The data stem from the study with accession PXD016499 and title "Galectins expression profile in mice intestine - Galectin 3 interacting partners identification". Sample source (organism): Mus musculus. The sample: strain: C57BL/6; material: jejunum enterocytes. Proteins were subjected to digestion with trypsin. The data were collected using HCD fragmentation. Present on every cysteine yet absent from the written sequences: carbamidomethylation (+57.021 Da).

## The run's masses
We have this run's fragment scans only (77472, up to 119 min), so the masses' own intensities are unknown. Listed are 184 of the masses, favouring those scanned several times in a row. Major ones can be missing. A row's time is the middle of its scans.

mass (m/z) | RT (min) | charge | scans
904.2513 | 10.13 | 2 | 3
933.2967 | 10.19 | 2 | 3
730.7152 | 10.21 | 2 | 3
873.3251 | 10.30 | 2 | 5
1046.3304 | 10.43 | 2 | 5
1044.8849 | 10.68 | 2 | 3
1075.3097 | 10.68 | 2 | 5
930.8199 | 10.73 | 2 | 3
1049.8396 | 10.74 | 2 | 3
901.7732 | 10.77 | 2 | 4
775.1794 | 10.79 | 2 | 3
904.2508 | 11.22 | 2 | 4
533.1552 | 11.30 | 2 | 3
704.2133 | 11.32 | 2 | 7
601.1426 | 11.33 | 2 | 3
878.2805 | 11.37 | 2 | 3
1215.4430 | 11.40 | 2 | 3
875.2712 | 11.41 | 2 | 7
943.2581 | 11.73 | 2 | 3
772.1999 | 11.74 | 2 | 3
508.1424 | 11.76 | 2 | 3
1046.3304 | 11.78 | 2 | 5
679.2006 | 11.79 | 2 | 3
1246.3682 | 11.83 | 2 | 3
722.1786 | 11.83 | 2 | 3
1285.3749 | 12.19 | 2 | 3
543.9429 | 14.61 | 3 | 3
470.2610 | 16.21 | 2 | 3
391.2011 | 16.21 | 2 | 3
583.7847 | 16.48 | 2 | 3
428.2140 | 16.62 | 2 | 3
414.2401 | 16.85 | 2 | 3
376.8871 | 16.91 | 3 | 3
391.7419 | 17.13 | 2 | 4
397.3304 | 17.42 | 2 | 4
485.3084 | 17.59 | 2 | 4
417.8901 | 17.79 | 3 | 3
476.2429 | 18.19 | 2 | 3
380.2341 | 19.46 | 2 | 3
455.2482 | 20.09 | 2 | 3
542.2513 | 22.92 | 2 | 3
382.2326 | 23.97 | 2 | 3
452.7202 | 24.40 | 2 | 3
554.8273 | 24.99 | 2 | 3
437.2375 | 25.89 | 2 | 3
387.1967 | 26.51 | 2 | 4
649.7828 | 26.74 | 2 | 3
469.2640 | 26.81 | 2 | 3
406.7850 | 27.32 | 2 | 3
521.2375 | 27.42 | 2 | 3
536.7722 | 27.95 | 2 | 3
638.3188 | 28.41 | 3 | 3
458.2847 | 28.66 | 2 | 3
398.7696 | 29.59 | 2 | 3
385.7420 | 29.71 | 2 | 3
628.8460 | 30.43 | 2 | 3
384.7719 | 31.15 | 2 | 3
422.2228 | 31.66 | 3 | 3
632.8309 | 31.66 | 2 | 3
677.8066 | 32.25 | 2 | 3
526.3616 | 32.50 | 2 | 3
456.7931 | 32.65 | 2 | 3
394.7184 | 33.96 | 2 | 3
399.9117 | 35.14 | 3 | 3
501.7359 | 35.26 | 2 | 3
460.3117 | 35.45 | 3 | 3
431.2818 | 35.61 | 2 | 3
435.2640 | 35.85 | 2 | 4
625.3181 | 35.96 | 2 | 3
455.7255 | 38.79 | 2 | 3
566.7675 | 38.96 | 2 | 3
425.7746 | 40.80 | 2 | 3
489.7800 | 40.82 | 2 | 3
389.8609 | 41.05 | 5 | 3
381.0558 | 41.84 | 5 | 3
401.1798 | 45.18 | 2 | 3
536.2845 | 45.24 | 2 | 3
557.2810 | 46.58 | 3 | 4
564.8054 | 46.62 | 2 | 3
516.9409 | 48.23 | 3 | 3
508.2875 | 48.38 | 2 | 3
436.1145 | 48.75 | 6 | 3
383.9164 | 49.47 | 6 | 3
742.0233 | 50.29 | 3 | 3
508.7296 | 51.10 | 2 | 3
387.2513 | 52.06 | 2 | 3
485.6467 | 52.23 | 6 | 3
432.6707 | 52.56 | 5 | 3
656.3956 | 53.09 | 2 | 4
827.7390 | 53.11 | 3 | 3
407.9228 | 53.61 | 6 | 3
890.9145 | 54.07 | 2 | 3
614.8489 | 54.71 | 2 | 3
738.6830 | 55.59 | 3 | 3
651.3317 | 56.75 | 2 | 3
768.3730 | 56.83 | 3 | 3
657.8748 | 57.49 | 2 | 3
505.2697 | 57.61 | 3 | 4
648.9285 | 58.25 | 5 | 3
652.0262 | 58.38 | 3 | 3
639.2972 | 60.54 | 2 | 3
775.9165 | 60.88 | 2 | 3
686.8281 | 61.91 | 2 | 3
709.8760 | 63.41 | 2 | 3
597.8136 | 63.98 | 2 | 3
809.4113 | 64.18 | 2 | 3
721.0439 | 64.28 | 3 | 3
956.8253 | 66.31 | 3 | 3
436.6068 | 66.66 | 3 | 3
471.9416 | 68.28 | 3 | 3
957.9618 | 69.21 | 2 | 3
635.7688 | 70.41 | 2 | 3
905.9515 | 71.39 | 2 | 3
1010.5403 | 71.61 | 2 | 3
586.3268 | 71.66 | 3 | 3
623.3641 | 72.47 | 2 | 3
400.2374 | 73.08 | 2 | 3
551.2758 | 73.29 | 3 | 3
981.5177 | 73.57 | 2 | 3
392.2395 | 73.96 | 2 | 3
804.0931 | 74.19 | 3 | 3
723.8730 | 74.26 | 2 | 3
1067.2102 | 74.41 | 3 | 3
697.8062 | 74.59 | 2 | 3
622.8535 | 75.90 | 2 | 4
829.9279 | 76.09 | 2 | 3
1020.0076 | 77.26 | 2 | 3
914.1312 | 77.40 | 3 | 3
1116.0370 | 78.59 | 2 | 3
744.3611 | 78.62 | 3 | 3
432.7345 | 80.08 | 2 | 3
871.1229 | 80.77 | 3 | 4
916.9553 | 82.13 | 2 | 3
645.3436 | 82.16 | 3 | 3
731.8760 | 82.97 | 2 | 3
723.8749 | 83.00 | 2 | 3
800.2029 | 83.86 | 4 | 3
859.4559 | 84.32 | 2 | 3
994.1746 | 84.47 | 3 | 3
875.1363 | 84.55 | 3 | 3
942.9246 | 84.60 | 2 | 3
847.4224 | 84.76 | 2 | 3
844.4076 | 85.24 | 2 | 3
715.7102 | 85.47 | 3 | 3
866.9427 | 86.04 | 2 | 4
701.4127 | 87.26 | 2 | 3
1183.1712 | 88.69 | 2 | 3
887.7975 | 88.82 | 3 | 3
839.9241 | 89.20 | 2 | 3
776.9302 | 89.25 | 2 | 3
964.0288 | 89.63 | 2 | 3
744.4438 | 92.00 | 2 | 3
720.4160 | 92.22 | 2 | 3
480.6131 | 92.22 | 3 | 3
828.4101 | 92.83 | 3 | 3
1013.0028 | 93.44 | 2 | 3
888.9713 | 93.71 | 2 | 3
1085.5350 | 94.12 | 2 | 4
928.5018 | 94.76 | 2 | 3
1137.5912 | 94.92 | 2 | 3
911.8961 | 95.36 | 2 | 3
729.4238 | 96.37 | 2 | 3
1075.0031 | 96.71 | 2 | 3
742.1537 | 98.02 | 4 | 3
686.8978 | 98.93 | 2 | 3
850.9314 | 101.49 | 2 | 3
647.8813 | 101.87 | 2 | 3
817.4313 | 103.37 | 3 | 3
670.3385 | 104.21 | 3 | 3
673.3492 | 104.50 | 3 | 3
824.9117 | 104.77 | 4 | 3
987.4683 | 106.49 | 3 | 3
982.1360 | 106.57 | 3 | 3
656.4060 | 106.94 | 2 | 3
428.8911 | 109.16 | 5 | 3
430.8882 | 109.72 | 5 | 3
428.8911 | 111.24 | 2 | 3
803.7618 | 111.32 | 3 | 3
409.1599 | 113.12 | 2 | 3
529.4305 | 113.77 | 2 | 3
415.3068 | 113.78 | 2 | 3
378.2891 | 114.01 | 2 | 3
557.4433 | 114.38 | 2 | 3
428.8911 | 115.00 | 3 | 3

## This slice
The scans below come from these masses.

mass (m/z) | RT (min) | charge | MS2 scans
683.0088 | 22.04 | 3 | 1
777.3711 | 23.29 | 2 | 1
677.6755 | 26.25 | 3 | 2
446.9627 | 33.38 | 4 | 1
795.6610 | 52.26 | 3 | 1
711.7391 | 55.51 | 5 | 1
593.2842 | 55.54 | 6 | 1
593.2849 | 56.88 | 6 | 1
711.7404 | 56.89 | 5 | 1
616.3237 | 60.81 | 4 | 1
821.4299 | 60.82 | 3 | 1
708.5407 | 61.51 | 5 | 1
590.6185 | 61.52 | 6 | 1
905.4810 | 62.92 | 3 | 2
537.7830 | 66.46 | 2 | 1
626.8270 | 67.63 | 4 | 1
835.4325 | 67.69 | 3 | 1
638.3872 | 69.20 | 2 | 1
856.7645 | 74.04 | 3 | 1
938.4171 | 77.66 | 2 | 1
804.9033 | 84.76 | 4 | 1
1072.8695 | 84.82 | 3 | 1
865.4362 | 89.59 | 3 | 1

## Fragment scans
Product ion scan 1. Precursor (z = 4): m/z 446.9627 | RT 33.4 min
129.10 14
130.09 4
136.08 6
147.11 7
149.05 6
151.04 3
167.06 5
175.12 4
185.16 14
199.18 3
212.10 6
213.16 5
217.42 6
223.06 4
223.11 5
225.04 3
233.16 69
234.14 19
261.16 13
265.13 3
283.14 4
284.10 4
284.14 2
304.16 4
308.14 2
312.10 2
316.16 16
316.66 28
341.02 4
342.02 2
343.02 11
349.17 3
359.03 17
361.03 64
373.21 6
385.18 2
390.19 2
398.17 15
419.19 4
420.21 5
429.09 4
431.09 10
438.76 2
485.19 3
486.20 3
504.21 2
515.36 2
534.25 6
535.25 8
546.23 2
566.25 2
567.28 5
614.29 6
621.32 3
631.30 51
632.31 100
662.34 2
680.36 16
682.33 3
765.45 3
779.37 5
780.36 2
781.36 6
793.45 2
Sequence: none found

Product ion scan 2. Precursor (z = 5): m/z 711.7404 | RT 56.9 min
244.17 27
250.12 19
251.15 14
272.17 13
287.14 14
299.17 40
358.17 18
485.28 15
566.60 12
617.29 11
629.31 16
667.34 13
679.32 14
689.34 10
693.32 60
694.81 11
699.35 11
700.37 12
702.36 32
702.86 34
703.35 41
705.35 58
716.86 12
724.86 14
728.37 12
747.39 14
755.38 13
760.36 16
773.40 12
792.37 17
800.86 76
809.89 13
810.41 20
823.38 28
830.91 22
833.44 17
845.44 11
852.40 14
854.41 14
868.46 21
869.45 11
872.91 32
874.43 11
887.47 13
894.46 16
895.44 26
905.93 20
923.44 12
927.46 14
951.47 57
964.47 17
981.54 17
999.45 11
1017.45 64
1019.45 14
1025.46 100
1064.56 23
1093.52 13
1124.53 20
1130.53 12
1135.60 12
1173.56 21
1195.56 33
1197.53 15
Sequence: IVHHTSFEMM[Oxidation]KENPLVNYTHLPTAMMDHSK (tentative, 55%) / IVHHTSFEM[Oxidation]MKENPLVNYTHLPTAMMDHSK (speculative, 35%)
Identified fragments (best match): 800.86 is b13^2; 1017.45 is y9; 951.47 is b8; 872.91 is y15^2; 823.38 is y14^2; 905.93 is b15^2; 679.32 is b11^2; 1130.53 is y10; 566.60 is b14^3

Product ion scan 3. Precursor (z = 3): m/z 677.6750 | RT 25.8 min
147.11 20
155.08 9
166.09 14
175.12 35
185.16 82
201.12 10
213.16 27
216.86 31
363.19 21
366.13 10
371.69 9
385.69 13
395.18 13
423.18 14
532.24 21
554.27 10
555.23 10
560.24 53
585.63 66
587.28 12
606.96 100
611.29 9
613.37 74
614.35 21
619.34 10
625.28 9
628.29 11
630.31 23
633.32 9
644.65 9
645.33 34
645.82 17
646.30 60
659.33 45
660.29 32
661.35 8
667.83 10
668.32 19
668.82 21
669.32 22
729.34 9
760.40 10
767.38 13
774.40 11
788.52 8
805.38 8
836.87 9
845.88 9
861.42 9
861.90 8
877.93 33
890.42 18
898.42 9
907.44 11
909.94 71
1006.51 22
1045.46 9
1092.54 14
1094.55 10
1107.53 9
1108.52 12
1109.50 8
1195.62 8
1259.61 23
Sequence: VLPGMHHPIQM[Oxidation]KPADSEK (good, 90%)
Identified fragments: 606.96 is y16^3; 185.16 is a2; 909.94 is y16^2; 646.30 is y6; 560.24 is int PGMHH; 877.93 is y16-CH4SO^2; 213.16 is b2; 630.31 is y11^2; 1259.61 is y11; 363.19 is y3; 147.11 is y1; 423.18 is int PGMH; 767.38 is y13^2; 628.29 is y6-H2O; 774.40 is y7; 861.42 is y15^2; 644.65 is y17^3; 1195.62 is y11-CH4SO

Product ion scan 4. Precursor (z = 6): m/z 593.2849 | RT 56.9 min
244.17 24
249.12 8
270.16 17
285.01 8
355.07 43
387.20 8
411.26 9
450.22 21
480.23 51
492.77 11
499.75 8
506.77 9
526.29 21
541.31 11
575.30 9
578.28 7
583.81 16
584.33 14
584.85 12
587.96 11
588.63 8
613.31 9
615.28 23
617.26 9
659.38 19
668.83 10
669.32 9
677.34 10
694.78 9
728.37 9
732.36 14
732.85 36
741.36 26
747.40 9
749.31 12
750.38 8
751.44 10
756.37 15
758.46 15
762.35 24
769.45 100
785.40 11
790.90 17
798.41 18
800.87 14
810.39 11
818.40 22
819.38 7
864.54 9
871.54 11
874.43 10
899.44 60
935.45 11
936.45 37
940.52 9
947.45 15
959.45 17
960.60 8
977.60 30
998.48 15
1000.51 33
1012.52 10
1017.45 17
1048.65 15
Sequence: IVHHTSFEM[Oxidation]MKENPLVNYTHLPTAMMDHSK (speculative, 30%) / IVHHTSFEMM[Oxidation]KENPLVNYTHLPTAMMDHSK (speculative, 30%)
Identified fragments (best match): 936.45 is b24^3; 615.28 is b10^2; 1017.45 is y9; 800.87 is b13^2; 617.26 is y5

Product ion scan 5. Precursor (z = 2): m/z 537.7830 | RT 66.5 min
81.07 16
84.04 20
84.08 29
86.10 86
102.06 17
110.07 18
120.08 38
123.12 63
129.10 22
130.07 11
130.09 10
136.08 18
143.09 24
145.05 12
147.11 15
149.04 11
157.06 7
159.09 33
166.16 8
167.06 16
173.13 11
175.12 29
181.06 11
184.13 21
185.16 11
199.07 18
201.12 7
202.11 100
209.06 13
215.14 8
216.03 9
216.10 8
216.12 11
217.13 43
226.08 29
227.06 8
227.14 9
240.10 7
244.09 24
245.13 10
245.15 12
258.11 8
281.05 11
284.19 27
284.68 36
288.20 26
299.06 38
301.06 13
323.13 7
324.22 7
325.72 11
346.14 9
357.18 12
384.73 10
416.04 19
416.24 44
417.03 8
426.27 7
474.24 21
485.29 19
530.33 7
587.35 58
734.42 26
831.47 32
Sequence: ENPFGIEIR (firm, 99%)
Identified fragments: 86.10 is L/I immonium; 587.35 is y5; 416.24 is y7^2; 120.08 is F immonium; 831.47 is y7; 226.08 is b2-H2O; 175.12 is y1; 288.20 is y2; 734.42 is y6; 244.09 is b2; 84.04 is E-H2O immonium; 102.06 is a1; 216.10 is a2; 227.06 is b2-NH3; 530.33 is y4; 323.13 is b3-H2O

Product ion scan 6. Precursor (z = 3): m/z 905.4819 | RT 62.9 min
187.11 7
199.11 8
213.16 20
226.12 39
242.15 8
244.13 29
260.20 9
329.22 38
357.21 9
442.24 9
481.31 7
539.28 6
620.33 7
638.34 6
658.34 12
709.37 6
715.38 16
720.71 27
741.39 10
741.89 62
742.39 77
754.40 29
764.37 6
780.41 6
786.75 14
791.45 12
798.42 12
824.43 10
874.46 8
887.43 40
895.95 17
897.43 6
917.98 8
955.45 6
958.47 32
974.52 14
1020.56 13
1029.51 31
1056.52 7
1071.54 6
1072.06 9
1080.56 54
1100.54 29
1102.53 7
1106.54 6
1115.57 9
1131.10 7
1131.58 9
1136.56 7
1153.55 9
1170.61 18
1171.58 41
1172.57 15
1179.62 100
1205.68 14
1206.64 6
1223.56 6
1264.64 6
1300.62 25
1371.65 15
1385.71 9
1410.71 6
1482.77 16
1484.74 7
Sequence: VSGLPTPDLSWQLDGKPIRPDSAHK (good, 90%)
Identified fragments: 1179.62 is y21^2; 1080.56 is y19^2; 226.12 is b3-H2O; 329.22 is a4; 244.13 is b3; 1170.61 is y21-H2O^2; 1205.68 is y11; 974.52 is y17^2; 1020.56 is y9; 357.21 is b4; 442.24 is y4; 1072.06 is y19-NH3^2; 917.98 is y16^2; 874.46 is y15^2; 1131.10 is y20^2; 187.11 is b2; 1264.64 is y23^2; 1071.54 is y19-H2O^2
Further peaks fit a co-eluting peptide: GLGPLAEAAAAGDGAAAAGAAR (2+), giving 715.38 is y9; 887.43 is y11; 958.47 is y12; 1029.51 is y13; 1100.54 is y14; 1171.58 is y15; 1300.62 is y16; 1371.65 is y17; 1484.74 is y18

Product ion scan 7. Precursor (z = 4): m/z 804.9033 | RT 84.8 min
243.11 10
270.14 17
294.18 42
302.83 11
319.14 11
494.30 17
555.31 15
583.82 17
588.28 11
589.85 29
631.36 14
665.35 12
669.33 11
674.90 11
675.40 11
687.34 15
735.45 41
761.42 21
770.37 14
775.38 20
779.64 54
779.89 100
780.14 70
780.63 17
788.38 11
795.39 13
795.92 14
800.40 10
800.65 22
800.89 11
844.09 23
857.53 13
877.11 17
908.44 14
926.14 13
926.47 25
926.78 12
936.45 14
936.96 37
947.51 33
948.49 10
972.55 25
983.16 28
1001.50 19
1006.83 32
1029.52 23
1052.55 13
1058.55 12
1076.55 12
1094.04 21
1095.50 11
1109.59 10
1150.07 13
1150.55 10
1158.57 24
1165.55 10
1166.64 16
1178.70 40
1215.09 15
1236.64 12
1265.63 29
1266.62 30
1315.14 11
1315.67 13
Sequence: TPAGNFVTLEEGKGDLEEYGHDLLHTVFK (firm, 99%)
Identified fragments: 779.89 is y28^4+i; 780.14 is y28^4+2i; 779.64 is y28^4; 294.18 is y2; 936.96 is y16^2; 1006.83 is y27^3; 1265.63 is y22^2; 983.16 is y26^3; 972.55 is y8; 1158.57 is y20^2; 1029.52 is y18^2; 844.09 is y22^3; 800.65 is prec-NH3^4; 1094.04 is y19^2; 494.30 is y4; 583.82 is y10^2; 270.14 is b3; 877.11 is y23^3; 1166.64 is y10; 687.34 is b7; 1215.09 is y21^2; 555.31 is y9^2; 631.36 is y5; 908.44 is y15^2; 770.37 is b8-H2O; 857.53 is y7; 1150.07 is y20-NH3^2; 926.14 is y24^3; 665.35 is y11^2; 788.38 is b8; 588.28 is b6; 1315.14 is y23^2; 669.33 is b7-H2O; 319.14 is int GNF; 243.11 is int AGN; 800.40 is prec-H2O^4

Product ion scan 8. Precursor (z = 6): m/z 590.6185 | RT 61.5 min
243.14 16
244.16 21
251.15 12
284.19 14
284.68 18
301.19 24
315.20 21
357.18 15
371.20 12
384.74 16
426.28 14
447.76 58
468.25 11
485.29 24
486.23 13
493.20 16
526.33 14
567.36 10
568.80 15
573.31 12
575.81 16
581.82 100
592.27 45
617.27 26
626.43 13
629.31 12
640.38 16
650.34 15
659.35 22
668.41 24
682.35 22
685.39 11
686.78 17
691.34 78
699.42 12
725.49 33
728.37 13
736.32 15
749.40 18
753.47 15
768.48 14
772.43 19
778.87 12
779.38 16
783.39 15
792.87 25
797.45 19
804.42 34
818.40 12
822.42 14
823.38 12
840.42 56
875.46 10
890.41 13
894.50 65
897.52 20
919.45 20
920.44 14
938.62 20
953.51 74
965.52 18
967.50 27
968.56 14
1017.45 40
Sequence: IVHHTSFEMMKENPLVNYTHLPTAMMDHSK (tentative, 60%)
Identified fragments: 1017.45 is y9; 804.42 is b7-H2O; 617.27 is y5; 792.87 is b13^2; 822.42 is b7; 920.44 is y16-H2O^2; 486.23 is y4; 371.20 is y3; 823.38 is y14^2
Further peaks fit a co-eluting peptide: QVIGTGSFFPK (2+), giving 244.16 is y2; 682.35 is y6; 783.39 is y7; 840.42 is y8; 953.51 is y9

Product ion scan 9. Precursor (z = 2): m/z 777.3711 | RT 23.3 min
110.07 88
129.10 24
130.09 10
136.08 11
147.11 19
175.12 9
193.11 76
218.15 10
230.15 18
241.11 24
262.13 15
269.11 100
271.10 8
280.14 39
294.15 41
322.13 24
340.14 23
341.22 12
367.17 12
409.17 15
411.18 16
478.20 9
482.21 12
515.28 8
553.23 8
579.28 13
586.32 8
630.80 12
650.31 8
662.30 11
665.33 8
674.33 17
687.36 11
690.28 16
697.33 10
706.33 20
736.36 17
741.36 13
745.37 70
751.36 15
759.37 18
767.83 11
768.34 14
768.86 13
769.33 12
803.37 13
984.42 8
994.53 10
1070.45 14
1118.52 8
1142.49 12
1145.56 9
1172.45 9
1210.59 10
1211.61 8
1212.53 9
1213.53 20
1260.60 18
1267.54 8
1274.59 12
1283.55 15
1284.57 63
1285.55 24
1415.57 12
Sequence: AAHSEGHITAGLDM[Oxidation]K (firm, 99%)
Identified fragments: 110.07 is H immonium; 745.37 is prec-CH4SO^2; 294.15 is y2; 280.14 is b3; 129.10 is y1-H2O; 706.33 is y13^2; 147.11 is y1; 1260.60 is b13; 230.15 is y2-CH4SO; 674.33 is y13-CH4SO^2; 690.28 is b7; 409.17 is y3; 262.13 is b3-H2O; 751.36 is y7; 579.28 is y5; 803.37 is b8; 768.86 is prec-NH3^2; 1274.59 is y12; 367.17 is b4; 630.80 is b13^2; 687.36 is y7-CH4SO; 130.09 is y1-NH3; 697.33 is y13-H2O^2; 994.53 is y10-CH4SO; 1145.56 is b12; 478.20 is b5-H2O; 650.31 is y6; 515.28 is y5-CH4SO; 553.23 is b6; 586.32 is y6-CH4SO
Further peaks fit a co-eluting peptide: HMAAASAECQNYAK (2+), giving 218.15 is y2; 269.11 is b2; 340.14 is b3; 411.18 is b4; 482.21 is b5; 1070.45 is y9; 1212.53 is y11; 1283.55 is y12

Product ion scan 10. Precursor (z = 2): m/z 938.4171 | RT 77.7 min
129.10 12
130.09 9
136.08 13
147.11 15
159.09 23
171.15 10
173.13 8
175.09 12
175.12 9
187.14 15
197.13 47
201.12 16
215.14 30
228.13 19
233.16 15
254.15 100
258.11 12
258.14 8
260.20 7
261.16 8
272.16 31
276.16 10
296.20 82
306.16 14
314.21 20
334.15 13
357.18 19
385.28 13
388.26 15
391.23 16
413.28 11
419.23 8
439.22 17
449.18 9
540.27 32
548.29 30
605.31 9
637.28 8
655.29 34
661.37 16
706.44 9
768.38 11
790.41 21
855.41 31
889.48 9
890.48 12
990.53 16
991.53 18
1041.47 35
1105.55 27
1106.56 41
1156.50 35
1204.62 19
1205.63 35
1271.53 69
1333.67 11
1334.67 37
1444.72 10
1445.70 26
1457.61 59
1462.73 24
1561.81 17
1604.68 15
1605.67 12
Sequence: GTLFWDDGESIDTYEK (firm, 99%)
Identified fragments: 254.15 is b3-H2O; 1271.53 is y11; 1457.61 is y12; 1041.47 is y9; 1156.50 is y10; 655.29 is y5; 540.27 is y4; 272.16 is b3; 855.41 is y7; 159.09 is W immonium; 439.22 is y3; 391.23 is a4; 201.12 is int SI; 1604.68 is y13; 147.11 is y1; 233.16 is int LF-CO; 306.16 is int FW-CO; 334.15 is int FW; 136.08 is Y immonium; 129.10 is y1-H2O; 768.38 is y6; 276.16 is y2; 130.09 is y1-NH3; 605.31 is b5; 449.18 is int FWD; 173.13 is int SI-CO; 261.16 is int LF; 419.23 is b4; 258.14 is y2-H2O; 637.28 is y5-H2O
Further peaks fit a co-eluting peptide: ITVVQEVDTVEICGALK (2+), giving 215.14 is b2; 260.20 is y2; 314.21 is b3; 388.26 is y4; 413.28 is b4; 548.29 is y5; 661.37 is y6; 790.41 is y7; 889.48 is y8; 990.53 is y9; 1105.55 is y10; 1204.62 is y11; 1333.67 is y12

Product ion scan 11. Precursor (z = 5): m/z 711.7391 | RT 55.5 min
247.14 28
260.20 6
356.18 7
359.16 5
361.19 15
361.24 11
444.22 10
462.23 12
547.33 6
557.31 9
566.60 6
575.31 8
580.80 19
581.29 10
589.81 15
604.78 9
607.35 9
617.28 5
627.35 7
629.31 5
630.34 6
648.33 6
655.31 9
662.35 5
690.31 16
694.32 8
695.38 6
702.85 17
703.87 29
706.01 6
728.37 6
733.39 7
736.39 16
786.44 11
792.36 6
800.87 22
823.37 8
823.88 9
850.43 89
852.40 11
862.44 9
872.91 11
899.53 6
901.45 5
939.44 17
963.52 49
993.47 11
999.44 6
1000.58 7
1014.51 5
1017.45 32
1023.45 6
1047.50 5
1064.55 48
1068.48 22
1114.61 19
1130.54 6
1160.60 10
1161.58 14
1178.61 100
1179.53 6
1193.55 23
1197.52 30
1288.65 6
Sequence: IVHHTSFEM[Oxidation]MKENPLVNYTHLPTAMMDHSK (speculative, 30%) / IVHHTSFEMM[Oxidation]KENPLVNYTHLPTAMMDHSK (speculative, 30%)
Identified fragments (best match): 1017.45 is y9; 800.87 is b13^2; 872.91 is y15^2; 823.88 is y14^2+i; 823.37 is y14^2; 1130.54 is y10; 792.36 is b13-NH3^2; 566.60 is b14^3; 999.44 is y9-H2O; 617.28 is y5

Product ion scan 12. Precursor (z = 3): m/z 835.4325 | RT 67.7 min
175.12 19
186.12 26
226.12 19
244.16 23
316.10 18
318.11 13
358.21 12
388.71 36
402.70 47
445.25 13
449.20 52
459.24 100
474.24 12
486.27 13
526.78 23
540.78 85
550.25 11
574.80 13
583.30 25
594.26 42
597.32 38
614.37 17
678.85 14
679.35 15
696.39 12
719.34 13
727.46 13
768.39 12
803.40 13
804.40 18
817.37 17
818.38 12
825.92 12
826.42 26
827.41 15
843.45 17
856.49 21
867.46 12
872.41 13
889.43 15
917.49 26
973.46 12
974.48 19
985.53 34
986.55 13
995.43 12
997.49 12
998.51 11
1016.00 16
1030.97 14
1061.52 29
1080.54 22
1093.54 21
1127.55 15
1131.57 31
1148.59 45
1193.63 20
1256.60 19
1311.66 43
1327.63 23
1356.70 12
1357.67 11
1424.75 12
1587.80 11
Sequence: [Acetyl]-REEHPLLYLYYEELKQNPK (speculative, 35%)
Identified fragments: 459.24 is b7^2; 540.78 is b8^2; 402.70 is b6^2; 1148.59 is y9; 1311.66 is y10; 594.26 is b4; 597.32 is b9^2; 985.53 is y8; 1131.57 is y9-NH3; 917.49 is b7; 244.16 is y2; 1080.54 is b8; 856.49 is y7; 1193.63 is b9; 804.40 is b6; 614.37 is y5; 679.35 is b10^2+i; 889.43 is b13^2; 678.85 is b10^2; 486.27 is y4; 574.80 is y9^2; 358.21 is y3; 1424.75 is y11; 1356.70 is b10; 1587.80 is y12

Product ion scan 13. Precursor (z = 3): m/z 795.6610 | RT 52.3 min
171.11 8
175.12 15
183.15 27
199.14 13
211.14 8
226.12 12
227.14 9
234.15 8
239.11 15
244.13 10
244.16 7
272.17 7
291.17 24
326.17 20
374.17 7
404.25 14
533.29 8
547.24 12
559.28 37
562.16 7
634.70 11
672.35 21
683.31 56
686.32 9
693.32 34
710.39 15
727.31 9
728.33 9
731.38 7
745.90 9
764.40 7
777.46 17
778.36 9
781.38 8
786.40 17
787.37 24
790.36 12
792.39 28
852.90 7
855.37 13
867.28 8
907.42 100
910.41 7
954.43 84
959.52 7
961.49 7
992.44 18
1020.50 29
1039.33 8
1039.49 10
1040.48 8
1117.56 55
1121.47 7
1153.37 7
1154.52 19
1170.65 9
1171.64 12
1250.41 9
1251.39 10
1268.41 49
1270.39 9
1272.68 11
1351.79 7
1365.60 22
Sequence: DKSTDCCGDNDPIDVCEIGSK (firm, 99%)
Identified fragments: 907.42 is y8; 1117.56 is y10; 1268.41 is b11; 559.28 is y10^2; 693.32 is y6; 1020.50 is y9; 792.39 is y7; 183.15 is int PI-CO; 291.17 is y3; 326.17 is int DPI; 404.25 is y4; 547.24 is b5; 226.12 is b2-H2O; 244.13 is b2; 1251.39 is b11-NH3; 1250.41 is b11-H2O; 211.14 is int PI; 234.15 is y2; 533.29 is y5; 171.11 is int IG

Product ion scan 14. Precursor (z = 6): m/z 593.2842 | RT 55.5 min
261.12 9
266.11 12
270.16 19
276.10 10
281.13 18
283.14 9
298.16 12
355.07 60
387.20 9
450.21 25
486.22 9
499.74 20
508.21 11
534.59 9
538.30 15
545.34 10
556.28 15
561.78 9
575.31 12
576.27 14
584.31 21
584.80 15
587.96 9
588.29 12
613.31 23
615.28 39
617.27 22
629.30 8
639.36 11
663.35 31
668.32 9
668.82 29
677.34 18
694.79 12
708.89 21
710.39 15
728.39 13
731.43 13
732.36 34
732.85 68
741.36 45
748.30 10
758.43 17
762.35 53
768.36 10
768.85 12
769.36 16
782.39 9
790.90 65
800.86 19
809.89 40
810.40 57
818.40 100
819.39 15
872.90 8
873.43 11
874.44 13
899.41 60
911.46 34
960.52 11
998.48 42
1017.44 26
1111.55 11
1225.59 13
Sequence: IVHHTSFEM[Oxidation]MKENPLVNYTHLPTAMMDHSK (speculative, 30%) / IVHHTSFEMM[Oxidation]KENPLVNYTHLPTAMMDHSK (speculative, 30%)
Identified fragments (best match): 615.28 is b10^2; 1017.44 is y9; 617.27 is y5; 800.86 is b13^2; 748.30 is y6; 486.22 is y4; 872.90 is y15^2

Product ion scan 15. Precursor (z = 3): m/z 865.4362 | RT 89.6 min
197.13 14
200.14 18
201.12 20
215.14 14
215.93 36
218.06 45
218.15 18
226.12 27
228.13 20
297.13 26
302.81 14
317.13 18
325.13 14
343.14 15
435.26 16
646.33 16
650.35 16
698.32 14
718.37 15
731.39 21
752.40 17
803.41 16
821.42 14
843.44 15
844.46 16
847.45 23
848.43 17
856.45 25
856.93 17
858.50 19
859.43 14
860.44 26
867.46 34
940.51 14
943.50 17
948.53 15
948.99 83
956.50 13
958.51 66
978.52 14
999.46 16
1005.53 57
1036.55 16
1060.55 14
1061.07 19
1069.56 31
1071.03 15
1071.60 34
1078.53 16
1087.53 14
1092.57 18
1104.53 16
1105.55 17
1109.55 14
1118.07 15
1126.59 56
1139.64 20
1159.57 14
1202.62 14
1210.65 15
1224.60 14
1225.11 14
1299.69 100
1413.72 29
Sequence: [Acetyl]-NWNQLYTEVLGRPTTLSETMAK (speculative, 30%)
Identified fragments: 948.99 is y17^2; 1005.53 is y18^2; 1126.59 is y20^2; 867.46 is y16^2; 1069.56 is y19^2; 201.12 is y2-NH3; 200.14 is y2-H2O; 218.15 is y2; 752.40 is y14^2; 646.33 is y12^2; 1078.53 is y10; 1118.07 is y20-NH3^2; 343.14 is b2; 1224.60 is b21^2; 698.32 is b5; 859.43 is prec-H2O^3; 325.13 is b2-H2O; 1060.55 is y10-H2O; 956.50 is b16-NH3^2

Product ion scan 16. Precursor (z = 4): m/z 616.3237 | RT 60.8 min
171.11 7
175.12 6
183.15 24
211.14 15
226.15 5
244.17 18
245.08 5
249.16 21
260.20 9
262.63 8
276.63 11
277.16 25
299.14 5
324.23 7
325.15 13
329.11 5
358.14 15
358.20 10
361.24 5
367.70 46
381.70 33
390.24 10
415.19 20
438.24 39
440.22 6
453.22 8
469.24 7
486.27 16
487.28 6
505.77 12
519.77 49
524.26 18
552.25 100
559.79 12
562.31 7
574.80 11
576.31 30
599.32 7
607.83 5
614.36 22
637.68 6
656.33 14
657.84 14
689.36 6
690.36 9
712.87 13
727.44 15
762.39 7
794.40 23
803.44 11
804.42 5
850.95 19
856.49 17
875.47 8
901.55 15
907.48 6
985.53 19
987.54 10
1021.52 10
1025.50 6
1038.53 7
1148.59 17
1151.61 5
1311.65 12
Sequence: REEHPLLYLYYEELKQNPK (firm, 99%)
Identified fragments: 552.25 is b4; 519.77 is b8^2; 438.24 is b7^2; 381.70 is b6^2; 576.31 is b9^2; 277.16 is int LY; 183.15 is int PL-CO; 794.40 is y12^2; 614.36 is y5; 249.16 is int LY-CO; 415.19 is b3; 985.53 is y8; 850.95 is y13^2; 244.17 is y2; 524.26 is a4; 856.49 is y7; 1148.59 is y9; 486.27 is y4; 211.14 is int PL; 727.44 is y6; 656.33 is y10^2; 657.84 is b10^2; 712.87 is y11^2; 325.15 is b5^2; 1311.65 is y10; 276.63 is b4^2; 574.80 is y9^2; 390.24 is int LLY; 358.20 is y3; 1021.52 is b8-NH3; 875.47 is b7; 762.39 is b6; 469.24 is y4-NH3; 1038.53 is b8; 324.23 is int PLL; 637.68 is y15^3; 907.48 is y14^2; 440.22 is int YLY; 1151.61 is b9; 226.15 is y2-H2O

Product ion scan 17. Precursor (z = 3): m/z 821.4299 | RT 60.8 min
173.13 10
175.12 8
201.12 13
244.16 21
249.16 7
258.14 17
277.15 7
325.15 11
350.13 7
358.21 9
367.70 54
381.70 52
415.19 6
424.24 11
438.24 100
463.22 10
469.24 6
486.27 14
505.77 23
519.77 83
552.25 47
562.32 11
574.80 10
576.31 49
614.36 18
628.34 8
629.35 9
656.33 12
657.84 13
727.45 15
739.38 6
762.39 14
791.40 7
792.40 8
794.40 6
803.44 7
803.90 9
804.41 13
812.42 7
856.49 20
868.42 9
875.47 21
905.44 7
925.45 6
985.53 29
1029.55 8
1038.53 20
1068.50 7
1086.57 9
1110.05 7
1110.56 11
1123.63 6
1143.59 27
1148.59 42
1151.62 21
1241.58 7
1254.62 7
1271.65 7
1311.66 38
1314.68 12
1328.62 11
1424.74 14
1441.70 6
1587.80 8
The same neutral mass as scan 16, in a different charge state and at about the same time. Shared peaks include that scan's y6, y7, y8, y9, y9^2, y10, y10^2 and y12^2.
Sequence: REEHPLLYLYYEELKQNPK (firm, 99%)
Identified fragments: 438.24 is b7^2; 519.77 is b8^2; 381.70 is b6^2; 576.31 is b9^2; 552.25 is b4; 1148.59 is y9; 1311.66 is y10; 985.53 is y8; 1151.62 is b9; 875.47 is b7; 244.16 is y2; 856.49 is y7; 1038.53 is b8; 614.36 is y5; 727.45 is y6; 762.39 is b6; 1424.74 is y11; 486.27 is y4; 804.41 is b12^2+i; 657.84 is b10^2; 1314.68 is b10; 656.33 is y10^2; 1110.56 is b17^2+i; 325.15 is b5^2; 574.80 is y9^2; 868.42 is b13^2; 358.21 is y3; 803.90 is b12^2; 1587.80 is y12; 1110.05 is b17^2; 277.15 is int LY; 249.16 is int LY-CO; 739.38 is b11^2; 794.40 is y12^2; 415.19 is b3; 469.24 is y4-NH3

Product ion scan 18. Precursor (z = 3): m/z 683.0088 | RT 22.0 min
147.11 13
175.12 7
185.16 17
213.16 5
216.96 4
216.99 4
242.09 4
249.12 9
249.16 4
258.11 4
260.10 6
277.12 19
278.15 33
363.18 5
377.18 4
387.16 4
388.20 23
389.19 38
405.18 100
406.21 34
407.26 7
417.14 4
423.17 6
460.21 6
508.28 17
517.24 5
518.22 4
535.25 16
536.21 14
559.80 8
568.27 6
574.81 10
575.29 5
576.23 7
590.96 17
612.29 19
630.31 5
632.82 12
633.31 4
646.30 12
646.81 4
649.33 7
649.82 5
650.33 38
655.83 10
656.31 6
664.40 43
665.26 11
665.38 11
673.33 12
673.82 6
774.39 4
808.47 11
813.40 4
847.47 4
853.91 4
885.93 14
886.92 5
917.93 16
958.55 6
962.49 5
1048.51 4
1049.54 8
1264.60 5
Against scan 3, the neutral mass is about 16.00 Da heavier. The peaks in common include scan 3's b2, y1, y3, y6, y7 and y11^2. Shifted by that mass, divided by the ion's charge: that scan's y16^2 to 917.93, y16^3 to 612.29.
Sequence: VLPGM[Oxidation]HHPIQM[Oxidation]KPADSEK (good, 90%)
Identified fragments: 612.29 is y16^3; 185.16 is a2; 917.93 is y16^2; 885.93 is y16-CH4SO^2; 147.11 is y1; 646.30 is y6; 460.21 is y4-H2O; 213.16 is b2; 630.31 is y11^2; 363.18 is y3; 774.39 is y7; 633.31 is b6-H2O

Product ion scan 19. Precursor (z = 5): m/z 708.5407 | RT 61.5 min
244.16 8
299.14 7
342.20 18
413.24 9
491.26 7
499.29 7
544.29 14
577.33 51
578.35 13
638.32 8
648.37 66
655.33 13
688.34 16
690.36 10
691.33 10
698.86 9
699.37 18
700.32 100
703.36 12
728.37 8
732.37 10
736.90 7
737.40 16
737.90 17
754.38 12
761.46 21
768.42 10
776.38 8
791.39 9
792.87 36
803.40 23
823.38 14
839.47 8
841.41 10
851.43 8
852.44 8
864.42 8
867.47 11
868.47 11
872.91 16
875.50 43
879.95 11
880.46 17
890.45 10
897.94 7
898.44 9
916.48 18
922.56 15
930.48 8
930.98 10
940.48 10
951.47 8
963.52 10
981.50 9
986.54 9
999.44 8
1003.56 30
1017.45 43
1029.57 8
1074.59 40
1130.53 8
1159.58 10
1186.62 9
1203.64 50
Sequence: IVHHTSFEMMKENPLVNYTHLPTAMMDHSK (tentative, 60%)
Identified fragments: 1017.45 is y9; 792.87 is b13^2; 872.91 is y15^2; 823.38 is y14^2; 841.41 is b14^2; 898.44 is b15^2+i; 1130.53 is y10; 999.44 is y9-H2O; 951.47 is b8; 897.94 is b15^2
Further peaks fit a co-eluting peptide: LVEAQNIAPSFVK (2+), giving 342.20 is b3; 413.24 is b4; 577.33 is y5; 648.37 is y6; 761.46 is y7; 768.42 is b7; 839.47 is b8; 875.50 is y8; 1003.56 is y9; 1074.59 is y10; 1203.64 is y11

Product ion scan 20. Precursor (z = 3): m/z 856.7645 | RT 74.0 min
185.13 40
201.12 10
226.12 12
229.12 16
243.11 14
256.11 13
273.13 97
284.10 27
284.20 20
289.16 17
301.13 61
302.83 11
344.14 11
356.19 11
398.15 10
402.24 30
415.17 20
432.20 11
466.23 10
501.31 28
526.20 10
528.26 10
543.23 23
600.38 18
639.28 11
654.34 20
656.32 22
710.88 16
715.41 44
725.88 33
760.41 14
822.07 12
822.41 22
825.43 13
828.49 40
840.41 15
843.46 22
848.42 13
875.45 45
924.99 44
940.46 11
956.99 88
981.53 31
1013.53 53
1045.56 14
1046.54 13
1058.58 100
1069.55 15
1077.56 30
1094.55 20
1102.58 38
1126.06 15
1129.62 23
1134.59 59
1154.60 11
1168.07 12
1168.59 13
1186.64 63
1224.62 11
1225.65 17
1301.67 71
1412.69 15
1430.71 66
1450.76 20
Sequence: NWNQLYTEVLGRPTTLSETM[Oxidation]AK (good, 90%)
Identified fragments: 273.13 is a2; 956.99 is y17^2; 301.13 is b2; 1134.59 is y20^2; 1013.53 is y18^2; 875.45 is y16^2; 924.99 is y17-CH4SO^2; 1102.58 is y20-CH4SO^2; 981.53 is y18-CH4SO^2; 1077.56 is y19^2; 284.10 is b2-NH3; 543.23 is b4; 843.46 is y16-CH4SO^2; 656.32 is b5; 1094.55 is y10; 654.34 is y12^2; 415.17 is b3; 710.88 is y13^2; 1126.06 is y20-NH3^2; 760.41 is y14^2; 1045.56 is y19-CH4SO^2; 356.19 is int NQL; 639.28 is b5-NH3; 398.15 is b3-NH3; 526.20 is b4-NH3; 201.12 is y2-NH3; 466.23 is y4
Further peaks fit a co-eluting peptide: LAVEDGATEIDVVINR (2+), giving 185.13 is b2; 284.20 is b3; 289.16 is y2; 402.24 is y3; 501.31 is y4; 528.26 is b5; 600.38 is y5; 715.41 is y6; 828.49 is y7; 1058.58 is y9; 1129.62 is y10; 1186.64 is y11; 1301.67 is y12; 1430.71 is y13

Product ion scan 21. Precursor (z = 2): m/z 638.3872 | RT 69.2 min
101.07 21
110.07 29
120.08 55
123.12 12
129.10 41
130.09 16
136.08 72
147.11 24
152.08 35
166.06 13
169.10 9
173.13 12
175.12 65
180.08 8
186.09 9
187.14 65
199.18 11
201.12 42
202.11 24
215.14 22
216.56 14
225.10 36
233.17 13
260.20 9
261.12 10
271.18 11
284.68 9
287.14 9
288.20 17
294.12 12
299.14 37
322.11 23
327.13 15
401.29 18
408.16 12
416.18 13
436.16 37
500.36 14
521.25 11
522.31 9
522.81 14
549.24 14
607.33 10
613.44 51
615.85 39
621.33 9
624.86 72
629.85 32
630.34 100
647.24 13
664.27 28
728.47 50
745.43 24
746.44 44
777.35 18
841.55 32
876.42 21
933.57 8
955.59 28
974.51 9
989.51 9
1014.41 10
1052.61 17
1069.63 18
Sequence: TIQGLIDFIKK (good, 90%)
Identified fragments: 187.14 is a2; 120.08 is F immonium; 746.44 is y6-NH3; 129.10 is y1-H2O; 147.11 is y1; 215.14 is b2; 101.07 is Q immonium; 130.09 is y1-NH3; 522.81 is y9-NH3^2; 522.31 is y9-H2O^2; 933.57 is y8

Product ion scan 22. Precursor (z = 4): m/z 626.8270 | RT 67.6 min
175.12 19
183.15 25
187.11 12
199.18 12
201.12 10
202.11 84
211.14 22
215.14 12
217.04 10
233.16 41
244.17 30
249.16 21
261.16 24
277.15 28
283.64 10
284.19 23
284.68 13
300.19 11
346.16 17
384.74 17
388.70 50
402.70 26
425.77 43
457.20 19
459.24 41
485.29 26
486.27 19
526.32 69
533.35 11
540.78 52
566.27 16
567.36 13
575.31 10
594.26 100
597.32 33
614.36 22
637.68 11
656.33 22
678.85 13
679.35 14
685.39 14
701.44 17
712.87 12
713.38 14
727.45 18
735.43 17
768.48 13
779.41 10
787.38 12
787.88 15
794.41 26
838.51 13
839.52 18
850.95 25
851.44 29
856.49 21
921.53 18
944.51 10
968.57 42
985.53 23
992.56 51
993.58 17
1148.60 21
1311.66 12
Relative to scan 17, this peptide measures about 42.01 Da heavier. The peaks in common include scan 17's y5, y6, y7, y8, y9, y10, y10^2 and y12^2. Shifted by that mass, divided by the ion's charge: scan 17's b3 to 457.20, b4 to 594.26, b5^2 to 346.16, b6^2 to 402.70, b7^2 to 459.24.
Sequence: [Acetyl]-REEHPLLYLYYEELKQNPK (tentative, 60%)
Identified fragments: 594.26 is b4; 540.78 is b8^2; 459.24 is b7^2; 597.32 is b9^2; 244.17 is y2; 851.44 is y13^2+i; 794.41 is y12^2; 402.70 is b6^2; 850.95 is y13^2; 985.53 is y8; 614.36 is y5; 656.33 is y10^2; 856.49 is y7; 1148.60 is y9; 486.27 is y4; 457.20 is b3; 727.45 is y6; 346.16 is b5^2; 566.27 is a4; 679.35 is b10^2+i; 713.38 is y11^2+i; 678.85 is b10^2; 712.87 is y11^2; 787.38 is b6-NH3; 1311.66 is y10; 637.68 is y15^3

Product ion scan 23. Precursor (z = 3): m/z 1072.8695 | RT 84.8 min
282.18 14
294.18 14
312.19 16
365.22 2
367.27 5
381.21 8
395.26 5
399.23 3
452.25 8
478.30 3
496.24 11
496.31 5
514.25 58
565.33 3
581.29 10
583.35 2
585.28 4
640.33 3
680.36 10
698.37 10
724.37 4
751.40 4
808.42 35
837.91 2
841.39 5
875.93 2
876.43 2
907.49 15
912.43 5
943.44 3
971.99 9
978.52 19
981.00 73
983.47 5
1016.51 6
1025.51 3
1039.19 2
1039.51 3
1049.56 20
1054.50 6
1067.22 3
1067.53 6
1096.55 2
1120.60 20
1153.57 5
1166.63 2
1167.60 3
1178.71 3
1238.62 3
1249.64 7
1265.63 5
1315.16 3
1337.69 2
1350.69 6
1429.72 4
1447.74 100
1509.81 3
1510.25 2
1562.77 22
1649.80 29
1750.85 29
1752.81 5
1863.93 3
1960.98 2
The same neutral mass as scan 7, at another charge and at about the same time. Recurring here: that scan's y2, y10, y22^2 and y23^2.
Sequence: TPAGNFVTLEEGKGDLEEYGHDLLHTVFK (tentative, 60%)
Identified fragments: 294.18 is y2; 1054.50 is b20^2; 1265.63 is y22^2; 1315.16 is y23^2; 1166.63 is y10
Further peaks fit a co-eluting peptide: LAPITSDPTEAAAVGAVEASFK (2+), giving 282.18 is b3; 381.21 is y3; 395.26 is b4; 452.25 is y4; 496.31 is b5; 581.29 is y5; 583.35 is b6; 680.36 is y6; 698.37 is b7; 751.40 is y7; 808.42 is y8; 907.49 is y9; 978.52 is y10; 1025.51 is b10; 1049.56 is y11; 1096.55 is b11; 1120.60 is y12; 1238.62 is b13; 1249.64 is y13; 1337.69 is b14; 1350.69 is y14; 1447.74 is y15; 1562.77 is y16; 1649.80 is y17; 1750.85 is y18; 1863.93 is y19; 1960.98 is y20

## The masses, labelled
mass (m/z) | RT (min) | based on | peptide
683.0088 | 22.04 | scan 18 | VLPGM[Oxidation]HHPIQM[Oxidation]KPADSEK
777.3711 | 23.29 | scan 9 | AAHSEGHITAGLDM[Oxidation]K
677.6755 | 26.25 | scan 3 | VLPGMHHPIQM[Oxidation]KPADSEK
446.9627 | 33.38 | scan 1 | no label
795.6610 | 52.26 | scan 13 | DKSTDCCGDNDPIDVCEIGSK
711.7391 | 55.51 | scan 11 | IVHHTSFEM[Oxidation]MKENPLVNYTHLPTAMMDHSK (only a guess)
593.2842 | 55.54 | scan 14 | IVHHTSFEM[Oxidation]MKENPLVNYTHLPTAMMDHSK (only a guess)
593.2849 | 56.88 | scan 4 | IVHHTSFEM[Oxidation]MKENPLVNYTHLPTAMMDHSK (only a guess)
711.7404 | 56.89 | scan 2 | IVHHTSFEMM[Oxidation]KENPLVNYTHLPTAMMDHSK (site uncertain)
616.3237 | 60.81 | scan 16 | REEHPLLYLYYEELKQNPK
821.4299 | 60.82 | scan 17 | REEHPLLYLYYEELKQNPK
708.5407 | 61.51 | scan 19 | IVHHTSFEMMKENPLVNYTHLPTAMMDHSK (uncertain)
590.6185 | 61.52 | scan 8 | IVHHTSFEMMKENPLVNYTHLPTAMMDHSK (uncertain)
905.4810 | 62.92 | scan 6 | VSGLPTPDLSWQLDGKPIRPDSAHK
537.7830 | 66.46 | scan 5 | ENPFGIEIR
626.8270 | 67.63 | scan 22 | [Acetyl]-REEHPLLYLYYEELKQNPK (uncertain)
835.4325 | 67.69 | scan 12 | [Acetyl]-REEHPLLYLYYEELKQNPK (only a guess)
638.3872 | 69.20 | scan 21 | TIQGLIDFIKK
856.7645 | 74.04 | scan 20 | NWNQLYTEVLGRPTTLSETM[Oxidation]AK
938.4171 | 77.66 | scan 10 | GTLFWDDGESIDTYEK
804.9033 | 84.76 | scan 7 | TPAGNFVTLEEGKGDLEEYGHDLLHTVFK
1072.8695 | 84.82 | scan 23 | TPAGNFVTLEEGKGDLEEYGHDLLHTVFK (uncertain)
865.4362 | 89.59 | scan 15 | [Acetyl]-NWNQLYTEVLGRPTTLSETMAK (only a guess)